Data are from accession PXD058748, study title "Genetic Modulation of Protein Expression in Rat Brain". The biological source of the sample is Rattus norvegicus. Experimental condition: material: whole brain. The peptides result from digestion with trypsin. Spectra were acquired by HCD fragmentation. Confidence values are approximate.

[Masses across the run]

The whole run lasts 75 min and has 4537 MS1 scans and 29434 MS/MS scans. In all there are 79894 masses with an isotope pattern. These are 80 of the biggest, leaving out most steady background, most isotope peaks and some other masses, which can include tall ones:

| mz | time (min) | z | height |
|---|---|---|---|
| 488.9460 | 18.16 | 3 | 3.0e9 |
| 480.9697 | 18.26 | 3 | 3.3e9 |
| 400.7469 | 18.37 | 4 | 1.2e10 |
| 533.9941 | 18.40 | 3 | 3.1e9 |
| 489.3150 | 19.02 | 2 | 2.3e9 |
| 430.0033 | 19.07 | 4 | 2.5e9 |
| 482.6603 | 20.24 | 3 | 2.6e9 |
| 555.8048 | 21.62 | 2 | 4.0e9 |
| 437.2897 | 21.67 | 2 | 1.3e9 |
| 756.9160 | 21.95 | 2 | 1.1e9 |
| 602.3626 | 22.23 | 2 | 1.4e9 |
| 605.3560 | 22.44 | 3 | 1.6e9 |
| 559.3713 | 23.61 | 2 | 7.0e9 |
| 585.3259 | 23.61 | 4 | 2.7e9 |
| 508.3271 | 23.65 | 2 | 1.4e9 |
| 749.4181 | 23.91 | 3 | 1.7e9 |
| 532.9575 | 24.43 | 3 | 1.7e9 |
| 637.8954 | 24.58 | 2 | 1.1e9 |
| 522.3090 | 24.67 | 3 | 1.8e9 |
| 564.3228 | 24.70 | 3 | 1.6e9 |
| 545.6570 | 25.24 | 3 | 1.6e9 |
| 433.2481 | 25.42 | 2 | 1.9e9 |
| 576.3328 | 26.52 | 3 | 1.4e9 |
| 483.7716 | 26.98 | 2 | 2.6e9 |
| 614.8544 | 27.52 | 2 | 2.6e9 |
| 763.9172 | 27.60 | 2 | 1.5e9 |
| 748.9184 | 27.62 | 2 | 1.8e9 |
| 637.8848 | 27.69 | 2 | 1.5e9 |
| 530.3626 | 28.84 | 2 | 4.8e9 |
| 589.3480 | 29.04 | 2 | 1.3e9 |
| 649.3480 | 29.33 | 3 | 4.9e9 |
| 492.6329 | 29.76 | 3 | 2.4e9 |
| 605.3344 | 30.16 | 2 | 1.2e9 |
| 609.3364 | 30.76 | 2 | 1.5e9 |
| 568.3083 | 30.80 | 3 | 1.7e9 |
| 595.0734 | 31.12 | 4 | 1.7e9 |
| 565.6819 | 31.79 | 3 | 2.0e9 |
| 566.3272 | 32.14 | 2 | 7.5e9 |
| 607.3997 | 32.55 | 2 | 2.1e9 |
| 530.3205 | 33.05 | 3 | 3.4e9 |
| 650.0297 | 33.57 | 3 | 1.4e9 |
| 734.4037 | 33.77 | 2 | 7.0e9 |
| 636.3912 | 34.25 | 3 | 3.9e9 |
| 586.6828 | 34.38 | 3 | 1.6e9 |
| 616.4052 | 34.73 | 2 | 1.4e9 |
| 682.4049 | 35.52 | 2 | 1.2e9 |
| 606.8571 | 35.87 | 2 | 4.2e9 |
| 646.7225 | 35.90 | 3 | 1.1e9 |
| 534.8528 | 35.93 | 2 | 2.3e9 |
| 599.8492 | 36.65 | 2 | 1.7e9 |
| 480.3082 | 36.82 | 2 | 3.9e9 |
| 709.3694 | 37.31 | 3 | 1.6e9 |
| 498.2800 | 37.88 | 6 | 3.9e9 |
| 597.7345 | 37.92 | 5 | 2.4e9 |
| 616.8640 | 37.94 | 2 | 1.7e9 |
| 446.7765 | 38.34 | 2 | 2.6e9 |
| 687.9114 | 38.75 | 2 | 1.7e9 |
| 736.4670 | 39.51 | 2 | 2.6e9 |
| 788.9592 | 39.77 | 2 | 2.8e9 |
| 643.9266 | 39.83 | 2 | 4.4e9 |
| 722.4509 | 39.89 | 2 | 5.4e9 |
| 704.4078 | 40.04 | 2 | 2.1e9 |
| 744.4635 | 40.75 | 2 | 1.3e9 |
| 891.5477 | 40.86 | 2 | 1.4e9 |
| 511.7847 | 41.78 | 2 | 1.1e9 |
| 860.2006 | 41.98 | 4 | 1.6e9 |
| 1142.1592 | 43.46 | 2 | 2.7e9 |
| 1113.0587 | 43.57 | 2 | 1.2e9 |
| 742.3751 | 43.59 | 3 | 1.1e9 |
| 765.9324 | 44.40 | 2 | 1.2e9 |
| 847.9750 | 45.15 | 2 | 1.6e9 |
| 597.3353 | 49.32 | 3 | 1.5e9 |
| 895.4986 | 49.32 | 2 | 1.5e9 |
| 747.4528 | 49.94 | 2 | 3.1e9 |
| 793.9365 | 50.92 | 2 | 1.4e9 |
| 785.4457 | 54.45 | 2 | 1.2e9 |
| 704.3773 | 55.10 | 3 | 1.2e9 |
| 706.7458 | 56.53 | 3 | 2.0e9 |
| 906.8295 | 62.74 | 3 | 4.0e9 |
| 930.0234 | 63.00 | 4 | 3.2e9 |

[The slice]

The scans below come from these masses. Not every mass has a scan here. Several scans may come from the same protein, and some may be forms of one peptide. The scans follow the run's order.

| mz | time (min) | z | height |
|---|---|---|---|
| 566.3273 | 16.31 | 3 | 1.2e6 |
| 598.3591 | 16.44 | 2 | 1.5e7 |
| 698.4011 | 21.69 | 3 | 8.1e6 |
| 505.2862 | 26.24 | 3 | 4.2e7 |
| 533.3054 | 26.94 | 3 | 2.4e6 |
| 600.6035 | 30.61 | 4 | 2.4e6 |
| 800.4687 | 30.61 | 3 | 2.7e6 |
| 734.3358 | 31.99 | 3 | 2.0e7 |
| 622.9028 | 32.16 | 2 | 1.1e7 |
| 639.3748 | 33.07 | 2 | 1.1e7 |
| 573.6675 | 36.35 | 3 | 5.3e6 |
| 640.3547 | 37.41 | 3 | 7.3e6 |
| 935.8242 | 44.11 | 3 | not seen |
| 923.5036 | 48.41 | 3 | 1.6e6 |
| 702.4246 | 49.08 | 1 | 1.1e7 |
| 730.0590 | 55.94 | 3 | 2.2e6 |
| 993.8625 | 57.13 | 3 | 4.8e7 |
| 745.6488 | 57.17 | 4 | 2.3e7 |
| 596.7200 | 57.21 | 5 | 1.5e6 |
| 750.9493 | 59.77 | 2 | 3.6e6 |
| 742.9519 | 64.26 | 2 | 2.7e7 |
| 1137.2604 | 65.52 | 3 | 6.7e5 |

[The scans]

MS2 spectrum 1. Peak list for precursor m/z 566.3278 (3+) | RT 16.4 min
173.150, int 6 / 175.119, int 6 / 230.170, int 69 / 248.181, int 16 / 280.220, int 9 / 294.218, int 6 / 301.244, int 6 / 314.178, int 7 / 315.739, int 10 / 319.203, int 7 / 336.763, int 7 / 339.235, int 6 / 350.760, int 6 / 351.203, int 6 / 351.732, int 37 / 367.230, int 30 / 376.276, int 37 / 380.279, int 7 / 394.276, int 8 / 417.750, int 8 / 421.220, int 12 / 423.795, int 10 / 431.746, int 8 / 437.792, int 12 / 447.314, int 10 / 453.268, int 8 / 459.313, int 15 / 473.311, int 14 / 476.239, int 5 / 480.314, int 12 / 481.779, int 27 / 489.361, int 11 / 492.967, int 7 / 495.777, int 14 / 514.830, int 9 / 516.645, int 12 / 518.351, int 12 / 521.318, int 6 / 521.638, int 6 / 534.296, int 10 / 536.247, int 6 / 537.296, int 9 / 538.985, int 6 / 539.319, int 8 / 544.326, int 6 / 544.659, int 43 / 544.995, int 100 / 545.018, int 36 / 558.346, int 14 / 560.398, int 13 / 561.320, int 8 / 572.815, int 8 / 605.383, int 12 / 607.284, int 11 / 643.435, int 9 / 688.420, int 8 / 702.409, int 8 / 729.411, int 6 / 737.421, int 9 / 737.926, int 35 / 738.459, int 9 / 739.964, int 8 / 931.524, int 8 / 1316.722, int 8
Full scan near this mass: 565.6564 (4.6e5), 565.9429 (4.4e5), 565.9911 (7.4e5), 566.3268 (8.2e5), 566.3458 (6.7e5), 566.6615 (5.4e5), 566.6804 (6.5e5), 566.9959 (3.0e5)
Best match: (+229.16)-K(+229.16)DC(+57.02)QM(+15.99)ALK(+229.16) [0.90]
Assignments: 544.995 (prec-CH4SO+++) | 230.170 (intact tag) | 351.732 (b2++) | 376.276 (y1) | 495.777 (b4++) | 560.398 (y3) | 489.361 (y2) | 643.435 (y4-CH4SO) | 931.524 (y6-CH4SO) | 431.746 (b3++) | 294.218 (b1++)

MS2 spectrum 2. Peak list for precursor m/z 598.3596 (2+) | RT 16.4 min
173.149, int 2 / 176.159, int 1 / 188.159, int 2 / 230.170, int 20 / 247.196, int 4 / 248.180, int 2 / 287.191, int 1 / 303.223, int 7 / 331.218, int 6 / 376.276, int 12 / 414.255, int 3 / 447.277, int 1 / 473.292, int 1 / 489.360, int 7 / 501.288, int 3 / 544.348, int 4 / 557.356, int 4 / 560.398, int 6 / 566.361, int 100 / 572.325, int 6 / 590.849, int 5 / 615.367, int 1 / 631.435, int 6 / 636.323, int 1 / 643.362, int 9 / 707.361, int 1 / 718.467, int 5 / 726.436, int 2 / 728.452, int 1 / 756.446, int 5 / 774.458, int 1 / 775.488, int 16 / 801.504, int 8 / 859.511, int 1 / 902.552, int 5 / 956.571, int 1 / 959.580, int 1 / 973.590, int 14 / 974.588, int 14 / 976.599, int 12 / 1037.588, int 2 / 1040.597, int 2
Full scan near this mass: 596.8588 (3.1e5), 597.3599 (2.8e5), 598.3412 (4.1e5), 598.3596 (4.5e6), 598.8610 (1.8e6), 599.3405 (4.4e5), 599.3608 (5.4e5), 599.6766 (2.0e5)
Best match: (+229.16)-TM(+15.99)SAALK(+229.16) [0.99]
Assignments: 566.361 (prec-CH4SO++) | 230.170 (intact tag) | 376.276 (y1) | 643.362 (b5-CH4SO) | 801.504 (y6-CH4SO) | 303.223 (a1) | 489.360 (y2) | 560.398 (y3) | 631.435 (y4) | 572.325 (b4-CH4SO) | 331.218 (b1) | 756.446 (b6-CH4SO) | 718.467 (y5) | 501.288 (b3-CH4SO) | 414.255 (b2-CH4SO) | 707.361 (b5) | 636.323 (b4)

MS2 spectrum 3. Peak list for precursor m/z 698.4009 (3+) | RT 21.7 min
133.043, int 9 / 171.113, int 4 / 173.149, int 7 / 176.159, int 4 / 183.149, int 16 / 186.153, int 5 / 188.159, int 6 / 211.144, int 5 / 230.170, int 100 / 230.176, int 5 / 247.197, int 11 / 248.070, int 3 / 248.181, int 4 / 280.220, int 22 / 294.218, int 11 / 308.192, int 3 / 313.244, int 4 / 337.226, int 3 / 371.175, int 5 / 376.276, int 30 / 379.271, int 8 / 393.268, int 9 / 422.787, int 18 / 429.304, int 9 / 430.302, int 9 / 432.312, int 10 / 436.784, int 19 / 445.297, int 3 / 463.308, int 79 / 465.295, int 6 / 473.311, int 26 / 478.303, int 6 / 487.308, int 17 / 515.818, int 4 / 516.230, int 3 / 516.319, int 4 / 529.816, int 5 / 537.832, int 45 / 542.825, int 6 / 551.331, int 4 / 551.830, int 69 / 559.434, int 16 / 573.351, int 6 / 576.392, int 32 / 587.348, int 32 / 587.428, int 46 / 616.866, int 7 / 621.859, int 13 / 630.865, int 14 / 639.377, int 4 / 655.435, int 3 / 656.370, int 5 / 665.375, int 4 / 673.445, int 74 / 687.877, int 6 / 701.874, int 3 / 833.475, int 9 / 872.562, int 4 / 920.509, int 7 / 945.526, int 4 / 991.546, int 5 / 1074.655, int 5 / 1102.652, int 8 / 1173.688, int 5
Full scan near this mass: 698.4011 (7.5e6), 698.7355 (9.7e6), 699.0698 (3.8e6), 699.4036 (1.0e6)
Best match: (+229.16)-K(+229.16)PTSTEASC(+57.02)PLSK(+229.16) [0.99]
Assignments: 230.170 (intact tag) | 463.308 (y2) | 673.445 (y4) | 551.830 (b6++) | 587.428 (b1) | 576.392 (y3) | 587.348 (b7++) | 376.276 (y1) | 436.784 (b4++) | 487.308 (b5++) | 183.149 (int(PL-CO)) | 559.434 (a1) | 630.865 (b8++) | 621.859 (b8-H2O++) | 294.218 (b1++) | 133.043 (Imm-C(cam)) | 833.475 (y5) | 393.268 (b3++) | 1102.652 (b6) | 920.509 (y6) | 542.825 (b6-H2O++) | 478.303 (b5-H2O++) | 1074.655 (a6) | 371.175 (int(C(+57.02)PL)) | 991.546 (y7) | 1173.688 (b7) | 211.144 (int(PL)) | 872.562 (b4) | 248.070 (int(SC(+57.02))) | 655.435 (y4-H2O) | 337.226 (y4++) | 516.230 (int(PTSTE)) | 701.874 (b9-H2O++) | 445.297 (y2-H2O)

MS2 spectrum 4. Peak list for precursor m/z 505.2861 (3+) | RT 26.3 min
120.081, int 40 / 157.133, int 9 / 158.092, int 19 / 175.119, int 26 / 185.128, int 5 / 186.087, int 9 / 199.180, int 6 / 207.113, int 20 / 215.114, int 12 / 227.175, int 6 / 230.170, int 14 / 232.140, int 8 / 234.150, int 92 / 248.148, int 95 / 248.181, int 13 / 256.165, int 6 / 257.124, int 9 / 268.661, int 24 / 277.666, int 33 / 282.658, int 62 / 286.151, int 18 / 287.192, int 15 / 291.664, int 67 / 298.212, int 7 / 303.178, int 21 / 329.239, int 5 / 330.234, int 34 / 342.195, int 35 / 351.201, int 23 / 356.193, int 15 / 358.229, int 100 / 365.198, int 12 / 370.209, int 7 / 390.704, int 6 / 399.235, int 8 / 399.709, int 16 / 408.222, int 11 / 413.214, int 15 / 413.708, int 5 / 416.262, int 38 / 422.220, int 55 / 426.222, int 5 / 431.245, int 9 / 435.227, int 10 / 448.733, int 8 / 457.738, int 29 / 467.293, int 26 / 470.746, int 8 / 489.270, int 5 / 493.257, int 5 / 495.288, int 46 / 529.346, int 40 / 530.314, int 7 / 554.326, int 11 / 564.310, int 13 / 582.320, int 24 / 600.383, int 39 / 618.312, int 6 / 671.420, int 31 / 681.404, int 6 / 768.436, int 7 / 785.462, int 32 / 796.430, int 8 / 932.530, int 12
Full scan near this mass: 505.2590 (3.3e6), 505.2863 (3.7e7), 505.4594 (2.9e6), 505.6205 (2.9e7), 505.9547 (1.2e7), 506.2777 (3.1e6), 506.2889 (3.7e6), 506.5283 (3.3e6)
Best match: (+229.16)-GAHSFNAALLAGR [0.99]
Assignments: 358.229 (b2) | 248.148 (b3++) | 291.664 (b4++) | 282.658 (b4-H2O++) | 422.220 (b6++) | 495.288 (b3) | 529.346 (y5) | 120.081 (Imm-F) | 600.383 (y6) | 416.262 (y4) | 330.234 (a2) | 785.462 (y8) | 671.420 (y7) | 457.738 (b7++) | 467.293 (a3) | 175.119 (y1) | 582.320 (b4) | 303.178 (y3) | 158.092 (y1-NH3) | 286.151 (y3-NH3) | 356.193 (b5-H2O++) | 413.214 (b6-H2O++) | 287.192 (b1) | 230.170 (intact tag) | 564.310 (b4-H2O) | 215.114 (y2-NH3) | 932.530 (y9) | 365.198 (b5++) | 554.326 (a4) | 186.087 (int(NA)) | 157.133 (int(AL-CO)) | 257.124 (int(NAA)) | 448.733 (b7-H2O++) | 399.235 (y4-NH3) | 232.140 (y2) | 768.436 (y8-NH3) | 370.209 (int(NAAL)) | 298.212 (int(ALL)) | 199.180 (int(LL-CO)) | 256.165 (int(AAL)) | 227.175 (int(LL)) | 493.257 (b8++) | 185.128 (int(AL)) | 413.708 (b6-NH3++)

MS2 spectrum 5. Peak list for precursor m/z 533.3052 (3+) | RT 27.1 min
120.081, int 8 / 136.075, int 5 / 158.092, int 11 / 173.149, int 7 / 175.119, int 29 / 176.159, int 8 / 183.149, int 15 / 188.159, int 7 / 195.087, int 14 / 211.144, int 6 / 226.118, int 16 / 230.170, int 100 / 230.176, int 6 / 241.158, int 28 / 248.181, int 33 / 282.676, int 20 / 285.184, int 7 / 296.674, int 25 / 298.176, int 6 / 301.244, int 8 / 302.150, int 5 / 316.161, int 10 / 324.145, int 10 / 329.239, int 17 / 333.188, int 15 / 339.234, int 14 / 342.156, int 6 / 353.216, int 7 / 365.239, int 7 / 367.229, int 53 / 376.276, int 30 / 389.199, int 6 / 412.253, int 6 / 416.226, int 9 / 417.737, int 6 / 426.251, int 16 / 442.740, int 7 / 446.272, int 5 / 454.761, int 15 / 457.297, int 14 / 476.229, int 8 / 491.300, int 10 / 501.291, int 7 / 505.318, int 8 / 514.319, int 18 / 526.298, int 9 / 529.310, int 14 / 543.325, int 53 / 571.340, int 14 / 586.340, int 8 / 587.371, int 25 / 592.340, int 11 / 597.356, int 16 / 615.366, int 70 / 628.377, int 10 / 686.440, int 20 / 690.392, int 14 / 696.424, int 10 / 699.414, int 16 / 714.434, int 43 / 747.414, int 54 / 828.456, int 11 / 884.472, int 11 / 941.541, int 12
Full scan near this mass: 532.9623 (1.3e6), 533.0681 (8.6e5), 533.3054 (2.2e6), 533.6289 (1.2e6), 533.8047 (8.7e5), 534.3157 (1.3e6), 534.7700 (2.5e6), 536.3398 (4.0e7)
Best match: (+229.16)-VQGTVHGFPISAR [0.99]
Assignments: 230.170 (intact tag) | 615.366 (b4) | 747.414 (y7) | 543.325 (y5) | 714.434 (b5) | 175.119 (y1) | 587.371 (a4) | 686.440 (a5) | 514.319 (b3) | 329.239 (b1) | 426.251 (b6++) | 597.356 (b4-H2O) | 454.761 (b7++) | 333.188 (y3) | 183.149 (int(PI-CO)) | 690.392 (y6) | 457.297 (b2) | 195.087 (int(HG)) | 884.472 (y8) | 158.092 (y1-NH3) | 696.424 (b5-H2O) | 316.161 (y3-NH3) | 526.298 (y5-NH3) | 120.081 (Imm-F) | 301.244 (a1) | 442.740 (y8++) | 298.176 (int(PIS)) | 417.737 (b6-NH3++) | 342.156 (int(HGF)) | 211.144 (int(PI)) | 302.150 (int(GFP)) | 446.272 (y4)

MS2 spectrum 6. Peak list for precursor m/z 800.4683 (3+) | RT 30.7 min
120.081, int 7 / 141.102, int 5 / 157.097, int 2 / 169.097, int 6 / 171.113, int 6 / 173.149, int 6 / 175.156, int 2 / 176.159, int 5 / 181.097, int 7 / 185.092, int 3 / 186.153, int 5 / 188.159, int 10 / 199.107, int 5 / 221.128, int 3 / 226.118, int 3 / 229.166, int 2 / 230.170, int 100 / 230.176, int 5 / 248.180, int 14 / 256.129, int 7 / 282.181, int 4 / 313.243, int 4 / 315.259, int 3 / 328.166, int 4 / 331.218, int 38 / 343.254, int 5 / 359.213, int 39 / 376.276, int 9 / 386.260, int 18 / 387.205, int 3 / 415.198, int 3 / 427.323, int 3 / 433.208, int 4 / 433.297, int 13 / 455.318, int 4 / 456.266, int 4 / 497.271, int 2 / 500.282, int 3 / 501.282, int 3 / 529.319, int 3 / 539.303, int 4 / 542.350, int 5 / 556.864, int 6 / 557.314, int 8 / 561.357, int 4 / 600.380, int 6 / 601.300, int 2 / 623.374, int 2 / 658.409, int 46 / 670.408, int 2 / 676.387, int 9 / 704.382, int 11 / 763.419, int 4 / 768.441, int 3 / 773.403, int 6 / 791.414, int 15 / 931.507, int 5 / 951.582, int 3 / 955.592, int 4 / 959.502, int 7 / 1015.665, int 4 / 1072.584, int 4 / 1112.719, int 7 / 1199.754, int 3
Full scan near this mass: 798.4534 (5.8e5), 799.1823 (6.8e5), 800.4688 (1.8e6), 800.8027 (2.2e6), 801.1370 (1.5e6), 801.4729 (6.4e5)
Best match: (+229.16)-EPTFSPALQSPK(+229.16)PQGK(+229.16) [0.99]
Assignments: 230.170 (intact tag) | 658.409 (y4) | 359.213 (b1) | 331.218 (a1) | 791.414 (b5) | 433.297 (y2) | 704.382 (b4) | 376.276 (y1) | 676.387 (a4) | 557.314 (b3) | 256.129 (int(SPA)) | 1112.719 (y6) | 181.097 (int(PT-H2O)) | 959.502 (b7) | 120.081 (Imm-F) | 773.403 (b5-H2O) | 556.864 (y6++) | 171.113 (int(PT-CO)) | 169.097 (int(PA)) | 600.380 (y7++) | 199.107 (int(PT)) | 542.350 (int(SPK(+229.16))) | 141.102 (int(PA-CO)) | 931.507 (a7) | 561.357 (y3) | 433.208 (int(PTFS)) | 763.419 (a5) | 455.318 (int(PK(+229.16))) | 539.303 (b3-H2O) | 282.181 (int(PAL)) | 456.266 (b2) | 1015.665 (y5) | 1072.584 (b8) | 427.323 (int(PK(+229.16)-CO)) | 226.118 (int(PQ)) | 1199.754 (y7) | 529.319 (a3) | 185.092 (int(SP)) | 670.408 (int(QSPK(+229.16))) | 497.271 (int(PALQS)) | 601.300 (int(PTFSPA)) | 157.097 (int(SP-CO))

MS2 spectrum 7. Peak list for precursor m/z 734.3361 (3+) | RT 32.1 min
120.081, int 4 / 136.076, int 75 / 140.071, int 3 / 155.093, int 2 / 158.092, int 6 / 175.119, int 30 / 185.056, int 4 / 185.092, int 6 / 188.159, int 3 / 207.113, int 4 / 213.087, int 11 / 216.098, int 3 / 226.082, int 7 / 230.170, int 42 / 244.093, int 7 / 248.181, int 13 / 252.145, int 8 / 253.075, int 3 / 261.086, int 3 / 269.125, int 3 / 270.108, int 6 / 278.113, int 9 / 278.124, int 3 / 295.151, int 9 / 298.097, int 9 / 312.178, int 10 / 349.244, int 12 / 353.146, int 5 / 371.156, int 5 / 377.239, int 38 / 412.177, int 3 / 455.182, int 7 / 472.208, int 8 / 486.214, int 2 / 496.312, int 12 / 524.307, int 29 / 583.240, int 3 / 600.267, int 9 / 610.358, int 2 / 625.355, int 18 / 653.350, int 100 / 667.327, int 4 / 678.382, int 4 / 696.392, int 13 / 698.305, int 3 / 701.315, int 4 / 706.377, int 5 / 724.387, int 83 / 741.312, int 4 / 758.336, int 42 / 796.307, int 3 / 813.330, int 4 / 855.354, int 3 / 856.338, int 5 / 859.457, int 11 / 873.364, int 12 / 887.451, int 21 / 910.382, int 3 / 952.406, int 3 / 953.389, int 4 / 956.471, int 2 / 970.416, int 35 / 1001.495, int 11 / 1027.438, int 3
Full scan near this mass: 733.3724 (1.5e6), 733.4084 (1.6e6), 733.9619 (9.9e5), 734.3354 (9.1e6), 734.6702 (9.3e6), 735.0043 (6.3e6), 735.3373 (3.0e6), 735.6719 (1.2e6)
Best match: (+229.16)-FFEAYNETPDGTQC(+57.02)HR [0.99]
Assignments: 653.350 (b3) | 724.387 (b4) | 136.076 (Imm-Y) | 758.336 (y6) | 230.170 (intact tag) | 377.239 (b1) | 970.416 (y8) | 175.119 (y1) | 524.307 (b2) | 887.451 (b5) | 625.355 (a3) | 696.392 (a4) | 349.244 (a1) | 873.364 (y7) | 496.312 (a2) | 859.457 (a5) | 1001.495 (b6) | 213.087 (int(PD)) | 312.178 (y2) | 278.113 (int(YN)) | 295.151 (y2-NH3) | 600.267 (y4) | 298.097 (int(C(+57.02)H)) | 472.208 (y3) | 455.182 (y3-NH3) | 244.093 (int(NE)) | 226.082 (int(NE-H2O)) | 158.092 (y1-NH3) | 270.108 (int(PDG)) | 185.092 (int(PD-CO)) | 856.338 (y7-NH3) | 706.377 (b4-H2O) | 371.156 (y6-NH3++) | 701.315 (y5) | 741.312 (y6-NH3) | 953.389 (y8-NH3) | 120.081 (Imm-F) | 855.354 (y7-H2O) | 952.406 (y8-H2O) | 583.240 (y4-NH3) | 216.098 (int(NE-CO))

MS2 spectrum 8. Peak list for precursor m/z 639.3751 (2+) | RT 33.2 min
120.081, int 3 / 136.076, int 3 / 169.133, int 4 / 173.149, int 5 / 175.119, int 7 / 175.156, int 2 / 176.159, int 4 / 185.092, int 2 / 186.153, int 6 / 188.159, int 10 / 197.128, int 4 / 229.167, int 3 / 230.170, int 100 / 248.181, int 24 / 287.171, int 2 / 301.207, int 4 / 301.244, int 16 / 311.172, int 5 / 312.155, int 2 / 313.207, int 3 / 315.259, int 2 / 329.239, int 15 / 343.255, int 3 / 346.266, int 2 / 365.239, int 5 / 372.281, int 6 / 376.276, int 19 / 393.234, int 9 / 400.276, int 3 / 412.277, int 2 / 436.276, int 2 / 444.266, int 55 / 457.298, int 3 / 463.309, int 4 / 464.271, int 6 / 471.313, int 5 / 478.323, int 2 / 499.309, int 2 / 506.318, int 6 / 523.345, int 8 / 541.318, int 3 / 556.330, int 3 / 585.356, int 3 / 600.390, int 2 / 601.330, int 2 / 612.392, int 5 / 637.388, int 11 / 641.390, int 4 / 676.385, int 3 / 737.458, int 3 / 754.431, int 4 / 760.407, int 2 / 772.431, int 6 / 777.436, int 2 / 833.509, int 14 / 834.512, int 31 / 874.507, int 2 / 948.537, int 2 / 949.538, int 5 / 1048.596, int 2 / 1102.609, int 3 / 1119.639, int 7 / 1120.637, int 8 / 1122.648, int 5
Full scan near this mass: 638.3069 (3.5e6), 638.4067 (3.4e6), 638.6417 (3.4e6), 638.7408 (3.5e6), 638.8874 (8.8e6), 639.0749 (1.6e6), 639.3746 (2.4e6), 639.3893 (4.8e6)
Best match: (+229.16)-YIPSSLNVR [0.90]
Assignments: 230.170 (intact tag) | 393.234 (b1) | 175.119 (y1) | 506.318 (b2) | 772.431 (y7) | 365.239 (a1) | 136.076 (Imm-Y) | 585.356 (b3-H2O) | 777.436 (b5) | 478.323 (a2)

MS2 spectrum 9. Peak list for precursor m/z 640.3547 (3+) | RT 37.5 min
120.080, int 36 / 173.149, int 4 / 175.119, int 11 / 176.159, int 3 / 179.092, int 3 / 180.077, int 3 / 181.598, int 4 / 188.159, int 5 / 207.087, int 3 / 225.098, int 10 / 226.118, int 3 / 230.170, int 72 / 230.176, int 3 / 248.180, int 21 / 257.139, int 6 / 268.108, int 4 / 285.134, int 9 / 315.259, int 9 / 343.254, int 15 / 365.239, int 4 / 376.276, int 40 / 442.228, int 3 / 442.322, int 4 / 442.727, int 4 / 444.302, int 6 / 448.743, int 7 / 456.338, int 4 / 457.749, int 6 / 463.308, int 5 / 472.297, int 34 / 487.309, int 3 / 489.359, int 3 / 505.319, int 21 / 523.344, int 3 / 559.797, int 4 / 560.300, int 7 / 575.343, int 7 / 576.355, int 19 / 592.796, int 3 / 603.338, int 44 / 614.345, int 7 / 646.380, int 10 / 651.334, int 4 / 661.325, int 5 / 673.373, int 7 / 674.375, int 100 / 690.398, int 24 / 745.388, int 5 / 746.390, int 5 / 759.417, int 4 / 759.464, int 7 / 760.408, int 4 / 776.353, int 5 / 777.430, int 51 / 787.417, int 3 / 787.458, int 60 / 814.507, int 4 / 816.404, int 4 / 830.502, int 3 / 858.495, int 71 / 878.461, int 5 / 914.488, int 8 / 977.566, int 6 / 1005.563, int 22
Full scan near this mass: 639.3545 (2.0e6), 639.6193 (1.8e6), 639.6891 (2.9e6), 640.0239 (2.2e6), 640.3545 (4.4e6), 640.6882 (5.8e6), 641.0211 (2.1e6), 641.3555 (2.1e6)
Best match: (+229.16)-LEMAIAFHSNAEK(+229.16) [0.99]
Assignments: 674.375 (b4) | 230.170 (intact tag) | 858.495 (b6) | 787.458 (b5) | 777.430 (y5) | 603.338 (b3) | 376.276 (y1) | 120.080 (Imm-F) | 472.297 (b2) | 690.398 (y4) | 1005.563 (b7) | 505.319 (y2) | 576.355 (y3) | 343.254 (b1) | 646.380 (a4) | 225.098 (int(HS)) | 285.134 (int(FH)) | 315.259 (a1) | 914.488 (y6) | 759.464 (a5) | 575.343 (a3) | 448.743 (y6-H2O++) | 673.373 (y4-NH3) | 457.749 (y6++) | 977.566 (a7) | 444.302 (a2) | 257.139 (int(FH-CO)) | 760.408 (y5-NH3) | 759.417 (y5-H2O) | 487.309 (y2-H2O) | 830.502 (a6) | 207.087 (int(HS-H2O))

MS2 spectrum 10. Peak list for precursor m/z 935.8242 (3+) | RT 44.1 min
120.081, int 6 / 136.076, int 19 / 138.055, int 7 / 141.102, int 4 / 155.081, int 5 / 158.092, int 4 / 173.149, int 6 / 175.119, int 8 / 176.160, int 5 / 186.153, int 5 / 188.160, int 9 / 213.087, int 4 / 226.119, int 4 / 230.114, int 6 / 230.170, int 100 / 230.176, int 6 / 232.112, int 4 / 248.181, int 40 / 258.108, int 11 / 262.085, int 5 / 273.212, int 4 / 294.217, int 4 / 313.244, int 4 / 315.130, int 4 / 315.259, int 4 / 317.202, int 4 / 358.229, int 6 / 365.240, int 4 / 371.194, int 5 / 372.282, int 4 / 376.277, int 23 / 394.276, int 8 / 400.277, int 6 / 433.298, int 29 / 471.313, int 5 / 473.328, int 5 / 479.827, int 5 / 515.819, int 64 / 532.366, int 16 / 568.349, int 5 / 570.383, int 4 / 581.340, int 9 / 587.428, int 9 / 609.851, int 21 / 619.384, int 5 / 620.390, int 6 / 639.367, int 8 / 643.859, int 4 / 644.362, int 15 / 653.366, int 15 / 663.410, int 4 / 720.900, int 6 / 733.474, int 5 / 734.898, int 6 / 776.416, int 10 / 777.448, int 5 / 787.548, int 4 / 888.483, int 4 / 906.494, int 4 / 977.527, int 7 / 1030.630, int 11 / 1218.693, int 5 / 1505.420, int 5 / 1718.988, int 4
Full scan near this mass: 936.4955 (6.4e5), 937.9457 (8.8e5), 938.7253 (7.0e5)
Best match: (+229.16)-K(+229.16)VTAGDMGSYTC(+57.02)VAENMVGK(+229.16) [0.99]
Assignments: 230.170 (intact tag) | 515.819 (b6++) | 433.298 (y2) | 376.277 (y1) | 609.851 (b8++) | 136.076 (Imm-Y) | 532.366 (y3) | 653.366 (b9++) | 644.362 (b9-H2O++) | 1030.630 (b6) | 776.416 (b11-H2O++) | 581.340 (b7++) | 587.428 (b1) | 394.276 (b3++) | 977.527 (y7) | 734.898 (b10++) | 230.114 (int(TAG)) | 777.448 (y5) | 262.085 (int(TC(+57.02))) | 1218.693 (b8) | 315.130 (int(AEN)) | 294.217 (b1++) | 663.410 (y4) | 888.483 (y6-H2O) | 787.548 (b3) | 906.494 (y6)

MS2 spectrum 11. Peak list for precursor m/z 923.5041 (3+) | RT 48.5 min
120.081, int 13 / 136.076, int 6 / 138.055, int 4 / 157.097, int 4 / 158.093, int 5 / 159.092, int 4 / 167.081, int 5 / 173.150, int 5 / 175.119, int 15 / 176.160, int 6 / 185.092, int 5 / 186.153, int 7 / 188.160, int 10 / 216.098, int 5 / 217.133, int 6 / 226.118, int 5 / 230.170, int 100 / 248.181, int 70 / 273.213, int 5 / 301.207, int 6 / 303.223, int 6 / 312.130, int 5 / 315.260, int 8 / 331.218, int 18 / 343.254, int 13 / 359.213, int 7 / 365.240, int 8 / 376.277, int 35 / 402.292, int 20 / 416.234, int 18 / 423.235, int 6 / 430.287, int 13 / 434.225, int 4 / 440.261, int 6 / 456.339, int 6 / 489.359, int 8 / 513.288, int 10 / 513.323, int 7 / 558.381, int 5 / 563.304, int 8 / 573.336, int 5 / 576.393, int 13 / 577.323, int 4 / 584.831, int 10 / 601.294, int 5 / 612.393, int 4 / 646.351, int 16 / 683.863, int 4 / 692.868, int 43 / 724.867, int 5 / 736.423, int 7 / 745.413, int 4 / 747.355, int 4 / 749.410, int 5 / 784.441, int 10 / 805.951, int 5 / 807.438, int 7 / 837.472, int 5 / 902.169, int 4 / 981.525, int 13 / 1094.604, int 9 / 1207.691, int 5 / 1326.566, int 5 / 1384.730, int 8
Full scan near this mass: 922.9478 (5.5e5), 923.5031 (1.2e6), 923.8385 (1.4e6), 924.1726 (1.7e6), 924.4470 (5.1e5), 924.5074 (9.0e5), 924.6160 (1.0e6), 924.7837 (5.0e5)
Best match: (+229.16)-TVM(+15.99)VGDRLDTDILLGSTC(+57.02)SLK(+229.16) [0.99]
Assignments: 230.170 (intact tag) | 376.277 (y1) | 402.292 (a2) | 331.218 (b1) | 576.393 (y3) | 981.525 (y7) | 430.287 (b2) | 784.441 (b6-CH4SO) | 1094.604 (y8) | 489.359 (y2) | 1384.730 (b11-CH4SO) | 736.423 (y4) | 513.323 (b3-CH4SO) | 303.223 (a1) | 724.867 (b11++) | 558.381 (y3-H2O) | 837.472 (y5) | 1207.691 (y9) | 577.323 (b3) | 902.169 (prec-CH4SO+++) | 612.393 (b4-CH4SO)

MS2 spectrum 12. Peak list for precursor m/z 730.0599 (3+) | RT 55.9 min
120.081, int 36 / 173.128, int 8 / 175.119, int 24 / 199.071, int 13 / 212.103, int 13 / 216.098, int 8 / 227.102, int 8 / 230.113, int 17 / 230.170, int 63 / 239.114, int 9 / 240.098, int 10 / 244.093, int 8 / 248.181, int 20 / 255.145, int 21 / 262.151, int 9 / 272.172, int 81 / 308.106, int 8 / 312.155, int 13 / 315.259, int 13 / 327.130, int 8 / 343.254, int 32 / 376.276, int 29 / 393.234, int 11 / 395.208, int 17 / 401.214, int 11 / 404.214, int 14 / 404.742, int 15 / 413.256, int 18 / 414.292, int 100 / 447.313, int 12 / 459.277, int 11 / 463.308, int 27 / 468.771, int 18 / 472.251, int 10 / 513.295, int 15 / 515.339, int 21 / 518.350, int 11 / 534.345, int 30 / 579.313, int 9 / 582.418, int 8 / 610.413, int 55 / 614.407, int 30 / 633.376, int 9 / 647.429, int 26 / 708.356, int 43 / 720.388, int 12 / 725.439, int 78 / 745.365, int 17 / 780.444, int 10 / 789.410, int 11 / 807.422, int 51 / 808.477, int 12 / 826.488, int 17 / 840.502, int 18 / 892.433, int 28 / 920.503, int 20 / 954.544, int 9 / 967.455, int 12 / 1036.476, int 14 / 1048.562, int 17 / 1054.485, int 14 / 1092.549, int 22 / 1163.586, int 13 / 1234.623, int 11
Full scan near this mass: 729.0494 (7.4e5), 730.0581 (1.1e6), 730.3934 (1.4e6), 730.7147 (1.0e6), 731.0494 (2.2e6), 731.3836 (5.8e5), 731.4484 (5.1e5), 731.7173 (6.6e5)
Best match: (+229.16)-IAPVDTQAASLFC(+57.02)LAEPR [0.99]
Assignments: 414.292 (b2) | 272.172 (y2) | 725.439 (b5) | 230.170 (intact tag) | 610.413 (b4) | 120.081 (Imm-F) | 343.254 (b1) | 892.433 (y7) | 175.119 (y1) | 1092.549 (y9) | 255.145 (y2-NH3) | 826.488 (b6) | 230.113 (int(TQ)) | 745.365 (y6) | 212.103 (int(TQ-H2O)) | 312.155 (int(PVD)) | 1163.586 (y10) | 315.259 (a1) | 808.477 (b6-H2O) | 1234.623 (y11) | 401.214 (y3) | 472.251 (y4) | 954.544 (b7) | 582.418 (a4) | 308.106 (int(FC(+57.02))) | 227.102 (int(EP))

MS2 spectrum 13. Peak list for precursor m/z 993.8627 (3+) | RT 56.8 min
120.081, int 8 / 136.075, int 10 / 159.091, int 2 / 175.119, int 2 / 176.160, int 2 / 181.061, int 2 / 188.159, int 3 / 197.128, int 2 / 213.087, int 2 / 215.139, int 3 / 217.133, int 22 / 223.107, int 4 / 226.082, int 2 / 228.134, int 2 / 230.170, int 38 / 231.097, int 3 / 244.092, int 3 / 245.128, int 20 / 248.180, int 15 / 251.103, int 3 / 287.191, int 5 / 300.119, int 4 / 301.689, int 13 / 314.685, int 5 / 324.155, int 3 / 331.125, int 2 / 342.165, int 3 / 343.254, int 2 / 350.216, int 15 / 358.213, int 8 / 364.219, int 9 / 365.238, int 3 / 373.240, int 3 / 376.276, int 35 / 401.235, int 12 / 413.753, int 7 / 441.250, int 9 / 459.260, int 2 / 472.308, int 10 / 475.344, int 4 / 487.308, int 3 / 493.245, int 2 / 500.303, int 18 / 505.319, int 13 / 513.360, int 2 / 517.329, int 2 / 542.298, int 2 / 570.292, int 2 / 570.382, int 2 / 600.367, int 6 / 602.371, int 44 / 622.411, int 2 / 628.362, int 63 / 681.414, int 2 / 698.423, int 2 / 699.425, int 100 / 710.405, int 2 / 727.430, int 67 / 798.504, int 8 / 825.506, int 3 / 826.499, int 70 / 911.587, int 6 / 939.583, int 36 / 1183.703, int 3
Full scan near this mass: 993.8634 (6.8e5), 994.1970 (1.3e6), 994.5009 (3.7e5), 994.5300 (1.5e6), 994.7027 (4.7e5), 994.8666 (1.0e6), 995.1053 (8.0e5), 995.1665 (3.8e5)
Best match: (+229.16)-GNVQVVIPFLTESYSSSQDPPEK(+229.16) [0.99]
Assignments: 699.425 (y4) | 826.499 (b6) | 727.430 (b5) | 628.362 (b4) | 602.371 (y3) | 230.170 (intact tag) | 939.583 (b7) | 376.276 (y1) | 217.133 (int(PF-CO)) | 245.128 (int(PF)) | 500.303 (b3) | 350.216 (y4++) | 301.689 (y3++) | 505.319 (y2) | 401.235 (b2) | 136.075 (Imm-Y) | 472.308 (a3) | 358.213 (int(IPF)) | 798.504 (a6) | 120.081 (Imm-F) | 600.367 (a4) | 911.587 (a7) | 287.191 (b1) | 223.107 (int(SY-CO)) | 487.308 (y2-H2O) | 251.103 (int(SY)) | 324.155 (int(PPE)) | 244.092 (int(QD)) | 1183.703 (b9) | 215.139 (int(LT)) | 373.240 (a2) | 231.097 (int(TE)) | 331.125 (int(SQD)) | 213.087 (int(DP)) | 459.260 (int(PFLT)) | 681.414 (y4-H2O) | 197.128 (int(LT-H2O)) | 710.405 (b5-NH3) | 228.134 (int(VQ))

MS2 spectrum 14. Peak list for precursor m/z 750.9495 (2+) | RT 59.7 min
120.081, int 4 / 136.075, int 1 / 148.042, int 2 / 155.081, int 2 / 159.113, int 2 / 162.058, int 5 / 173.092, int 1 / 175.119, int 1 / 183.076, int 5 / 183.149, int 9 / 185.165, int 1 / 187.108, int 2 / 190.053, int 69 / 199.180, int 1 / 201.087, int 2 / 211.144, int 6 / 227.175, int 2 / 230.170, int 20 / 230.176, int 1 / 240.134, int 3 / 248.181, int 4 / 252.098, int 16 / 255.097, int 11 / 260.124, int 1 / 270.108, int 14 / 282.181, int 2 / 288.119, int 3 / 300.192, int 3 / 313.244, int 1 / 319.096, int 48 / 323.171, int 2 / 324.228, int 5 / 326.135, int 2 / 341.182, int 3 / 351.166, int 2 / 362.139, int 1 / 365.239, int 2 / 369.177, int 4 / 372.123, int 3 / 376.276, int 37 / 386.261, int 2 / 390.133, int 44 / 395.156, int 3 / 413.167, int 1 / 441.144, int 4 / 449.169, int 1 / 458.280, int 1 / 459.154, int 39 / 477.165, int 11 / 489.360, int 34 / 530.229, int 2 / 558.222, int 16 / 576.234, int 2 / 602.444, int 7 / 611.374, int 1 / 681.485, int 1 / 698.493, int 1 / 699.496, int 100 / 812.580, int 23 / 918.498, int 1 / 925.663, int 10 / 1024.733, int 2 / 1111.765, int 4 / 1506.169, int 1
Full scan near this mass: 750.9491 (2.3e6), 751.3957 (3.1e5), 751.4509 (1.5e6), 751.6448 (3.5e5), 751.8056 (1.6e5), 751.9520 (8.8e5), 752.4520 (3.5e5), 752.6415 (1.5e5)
Best match: (+42.01)-M(+15.99)EASVILPILK(+229.16) [0.99]
Assignments: 699.496 (y4) | 190.053 (b1) | 319.096 (b2) | 390.133 (b3) | 459.154 (b4-H2O) | 376.276 (y1) | 489.360 (y2) | 812.580 (y5) | 230.170 (intact tag) | 558.222 (b5-H2O) | 270.108 (int(EAS-H2O)) | 477.165 (b4) | 255.097 (b2-CH4SO) | 925.663 (y6) | 183.149 (int(LP-CO)) | 602.444 (y3) | 211.144 (int(LP)) | 324.228 (int(ILP)) | 183.076 (int(EA-H2O)) | 162.058 (a1) | 1111.765 (y8) | 288.119 (int(EAS)) | 300.192 (int(SVI)) | 372.123 (b3-H2O) | 1024.733 (y7) | 159.113 (int(SV-CO)) | 326.135 (b3-CH4SO) | 227.175 (int(IL)) | 576.234 (b5) | 187.108 (int(SV)) | 201.087 (int(EA)) | 282.181 (int(SVI-H2O)) | 173.092 (int(EA-CO)) | 199.180 (int(IL-CO)) | 362.139 (a3) | 413.167 (b4-CH4SO) | 681.485 (y4-H2O) | 449.169 (a4)

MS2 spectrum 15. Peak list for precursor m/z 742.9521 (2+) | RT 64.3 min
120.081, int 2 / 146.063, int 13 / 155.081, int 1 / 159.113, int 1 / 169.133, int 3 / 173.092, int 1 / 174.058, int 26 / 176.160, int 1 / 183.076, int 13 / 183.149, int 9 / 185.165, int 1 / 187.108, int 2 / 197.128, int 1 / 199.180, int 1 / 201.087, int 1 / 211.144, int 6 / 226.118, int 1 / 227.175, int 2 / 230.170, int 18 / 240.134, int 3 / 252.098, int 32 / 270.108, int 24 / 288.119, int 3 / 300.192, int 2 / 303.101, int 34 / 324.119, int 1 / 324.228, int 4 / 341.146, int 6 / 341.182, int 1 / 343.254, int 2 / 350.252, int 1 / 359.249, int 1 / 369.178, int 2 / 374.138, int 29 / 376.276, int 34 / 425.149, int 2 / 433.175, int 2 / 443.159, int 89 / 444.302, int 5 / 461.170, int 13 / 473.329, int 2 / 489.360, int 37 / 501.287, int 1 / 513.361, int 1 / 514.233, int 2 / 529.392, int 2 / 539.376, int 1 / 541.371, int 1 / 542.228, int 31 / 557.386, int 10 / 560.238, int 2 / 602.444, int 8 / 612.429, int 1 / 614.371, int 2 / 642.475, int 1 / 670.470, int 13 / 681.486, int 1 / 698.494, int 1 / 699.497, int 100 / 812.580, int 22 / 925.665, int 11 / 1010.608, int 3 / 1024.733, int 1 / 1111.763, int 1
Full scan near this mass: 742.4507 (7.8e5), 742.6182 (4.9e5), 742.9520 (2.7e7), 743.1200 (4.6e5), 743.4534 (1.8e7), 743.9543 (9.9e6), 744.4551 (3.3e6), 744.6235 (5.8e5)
Relative to scan 14, this peptide measures about 15.99 Da lighter. The peaks in common include that scan's y1, y2, y3, y4, y5, y6, y7 and y8. Shifted by that mass: that scan's b1 to 174.058, b2 to 303.101, b3 to 374.138, b4 to 461.170, b5 to 560.238.
Best match: (+42.01)-MEASVILPILK(+229.16) [0.99]
Assignments: 699.497 (y4) | 443.159 (b4-H2O) | 489.360 (y2) | 376.276 (y1) | 303.101 (b2) | 542.228 (b5-H2O) | 374.138 (b3) | 174.058 (b1) | 270.108 (int(EAS-H2O)) | 812.580 (y5) | 230.170 (intact tag) | 461.170 (b4) | 146.063 (a1) | 183.076 (int(EA-H2O)) | 925.665 (y6) | 183.149 (int(LP-CO)) | 602.444 (y3) | 211.144 (int(LP)) | 324.228 (int(ILP)) | 288.119 (int(EAS)) | 433.175 (a4) | 560.238 (b5) | 300.192 (int(SVI)) | 227.175 (int(IL)) | 187.108 (int(SV)) | 681.486 (y4-H2O) | 1111.763 (y8) | 159.113 (int(SV-CO)) | 199.180 (int(IL-CO)) | 1024.733 (y7) | 201.087 (int(EA)) | 173.092 (int(EA-CO)) | 359.249 (y1-NH3)

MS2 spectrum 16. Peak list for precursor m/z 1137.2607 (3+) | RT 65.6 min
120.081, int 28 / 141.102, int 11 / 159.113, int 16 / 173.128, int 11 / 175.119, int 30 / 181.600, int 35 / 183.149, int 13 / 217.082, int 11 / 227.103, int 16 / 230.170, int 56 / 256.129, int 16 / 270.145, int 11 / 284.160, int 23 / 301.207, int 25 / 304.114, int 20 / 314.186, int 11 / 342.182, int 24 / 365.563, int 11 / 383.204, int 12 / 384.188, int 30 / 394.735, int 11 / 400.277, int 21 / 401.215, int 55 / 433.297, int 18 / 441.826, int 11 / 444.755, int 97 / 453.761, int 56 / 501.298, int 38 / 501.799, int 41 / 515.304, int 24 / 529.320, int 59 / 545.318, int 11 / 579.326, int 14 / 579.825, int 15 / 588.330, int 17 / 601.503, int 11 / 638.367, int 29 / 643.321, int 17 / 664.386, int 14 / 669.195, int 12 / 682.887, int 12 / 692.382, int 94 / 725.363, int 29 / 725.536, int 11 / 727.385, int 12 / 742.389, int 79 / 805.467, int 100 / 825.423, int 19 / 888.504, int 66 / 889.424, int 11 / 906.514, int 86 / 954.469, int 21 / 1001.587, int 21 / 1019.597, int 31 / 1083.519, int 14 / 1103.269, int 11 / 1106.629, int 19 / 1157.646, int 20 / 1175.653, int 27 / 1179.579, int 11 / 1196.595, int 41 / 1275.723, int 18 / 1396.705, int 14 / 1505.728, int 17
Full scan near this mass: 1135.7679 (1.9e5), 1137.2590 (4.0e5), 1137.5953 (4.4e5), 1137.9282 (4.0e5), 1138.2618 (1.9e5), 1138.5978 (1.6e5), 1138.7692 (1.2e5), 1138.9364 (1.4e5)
Best match: (+229.16)-AVEYLTLSSVASTDVLATVLEEM(+15.99)PPFPER [0.90]
Assignments: 805.467 (b5) | 692.382 (b4) | 906.514 (b6) | 742.389 (y6) | 888.504 (b6-H2O) | 529.320 (b3) | 230.170 (intact tag) | 401.215 (y3) | 1196.595 (y10-CH4SO) | 1019.597 (b7) | 384.188 (y3-NH3) | 175.119 (y1) | 725.363 (y6-NH3) | 120.081 (Imm-F) | 1175.653 (b9-H2O) | 301.207 (b1) | 342.182 (int(PPF)) | 1001.587 (b7-H2O) | 400.277 (b2) | 954.469 (y8-CH4SO) | 304.114 (int(STD)) | 1106.629 (b8) | 825.423 (y7-CH4SO) | 227.103 (int(PE)) | 1083.519 (y9-CH4SO) | 1396.705 (y12-CH4SO) | 664.386 (a4) | 383.204 (y3-H2O) | 217.082 (int(TD)) | 889.424 (y7)

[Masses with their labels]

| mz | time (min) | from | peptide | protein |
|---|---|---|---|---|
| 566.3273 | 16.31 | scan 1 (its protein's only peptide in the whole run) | (+229.16)-K(+229.16)DC(+57.02)QM(+15.99)ALK(+229.16) | Mediator of RNA polymerase II transcription subunit 11 (A6HG49) (rests on one peptide) |
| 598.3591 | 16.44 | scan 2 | (+229.16)-TM(+15.99)SAALK(+229.16) | Dbt |
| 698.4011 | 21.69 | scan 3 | (+229.16)-K(+229.16)PTSTEASC(+57.02)PLSK(+229.16) | Inppl1 |
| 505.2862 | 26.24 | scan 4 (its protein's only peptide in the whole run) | (+229.16)-GAHSFNAALLAGR | Sdsl (rests on one peptide) |
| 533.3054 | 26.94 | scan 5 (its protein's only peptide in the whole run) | (+229.16)-VQGTVHGFPISAR | Ranbp10 (rests on one peptide) |
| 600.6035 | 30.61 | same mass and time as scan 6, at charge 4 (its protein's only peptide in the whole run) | (+229.16)-EPTFSPALQSPK(+229.16)PQGK(+229.16) | Eml1 (rests on one peptide) |
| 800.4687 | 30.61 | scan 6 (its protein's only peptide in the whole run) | (+229.16)-EPTFSPALQSPK(+229.16)PQGK(+229.16) | Eml1 (rests on one peptide) |
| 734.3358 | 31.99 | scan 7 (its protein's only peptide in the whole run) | (+229.16)-FFEAYNETPDGTQC(+57.02)HR | Ndufa11 (rests on one peptide) |
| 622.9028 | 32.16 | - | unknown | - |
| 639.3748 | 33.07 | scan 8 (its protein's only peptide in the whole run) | (+229.16)-YIPSSLNVR | Flrt2 (rests on one peptide) |
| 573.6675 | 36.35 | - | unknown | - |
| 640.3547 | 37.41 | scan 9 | (+229.16)-LEMAIAFHSNAEK(+229.16) | Sestd1 |
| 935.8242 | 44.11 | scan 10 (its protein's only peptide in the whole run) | (+229.16)-K(+229.16)VTAGDMGSYTC(+57.02)VAENMVGK(+229.16) | Robo1 (rests on one peptide) |
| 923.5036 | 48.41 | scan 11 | (+229.16)-TVM(+15.99)VGDRLDTDILLGSTC(+57.02)SLK(+229.16) | Pgp |
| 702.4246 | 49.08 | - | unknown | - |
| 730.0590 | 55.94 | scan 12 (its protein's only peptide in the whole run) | (+229.16)-IAPVDTQAASLFC(+57.02)LAEPR | Jcad (rests on one peptide) |
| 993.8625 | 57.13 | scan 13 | (+229.16)-GNVQVVIPFLTESYSSSQDPPEK(+229.16) | Uba1 |
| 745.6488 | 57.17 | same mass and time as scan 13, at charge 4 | (+229.16)-GNVQVVIPFLTESYSSSQDPPEK(+229.16) | Uba1 |
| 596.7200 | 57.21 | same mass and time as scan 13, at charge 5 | (+229.16)-GNVQVVIPFLTESYSSSQDPPEK(+229.16) | Uba1 |
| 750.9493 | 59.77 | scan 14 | (+42.01)-M(+15.99)EASVILPILK(+229.16) | Sestd1 |
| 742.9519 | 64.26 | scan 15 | (+42.01)-MEASVILPILK(+229.16) | Sestd1 |
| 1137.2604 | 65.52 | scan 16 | (+229.16)-AVEYLTLSSVASTDVLATVLEEM(+15.99)PPFPER | Ap2a1 |

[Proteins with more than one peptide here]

- Scans 9, 14 and 15: 2 peptides of SEC14 domain and spectrin repeat-containing protein 1 (Sestd1, B5DFL9). These scans cover residues 1-11 and 601-613 of its 696 residues.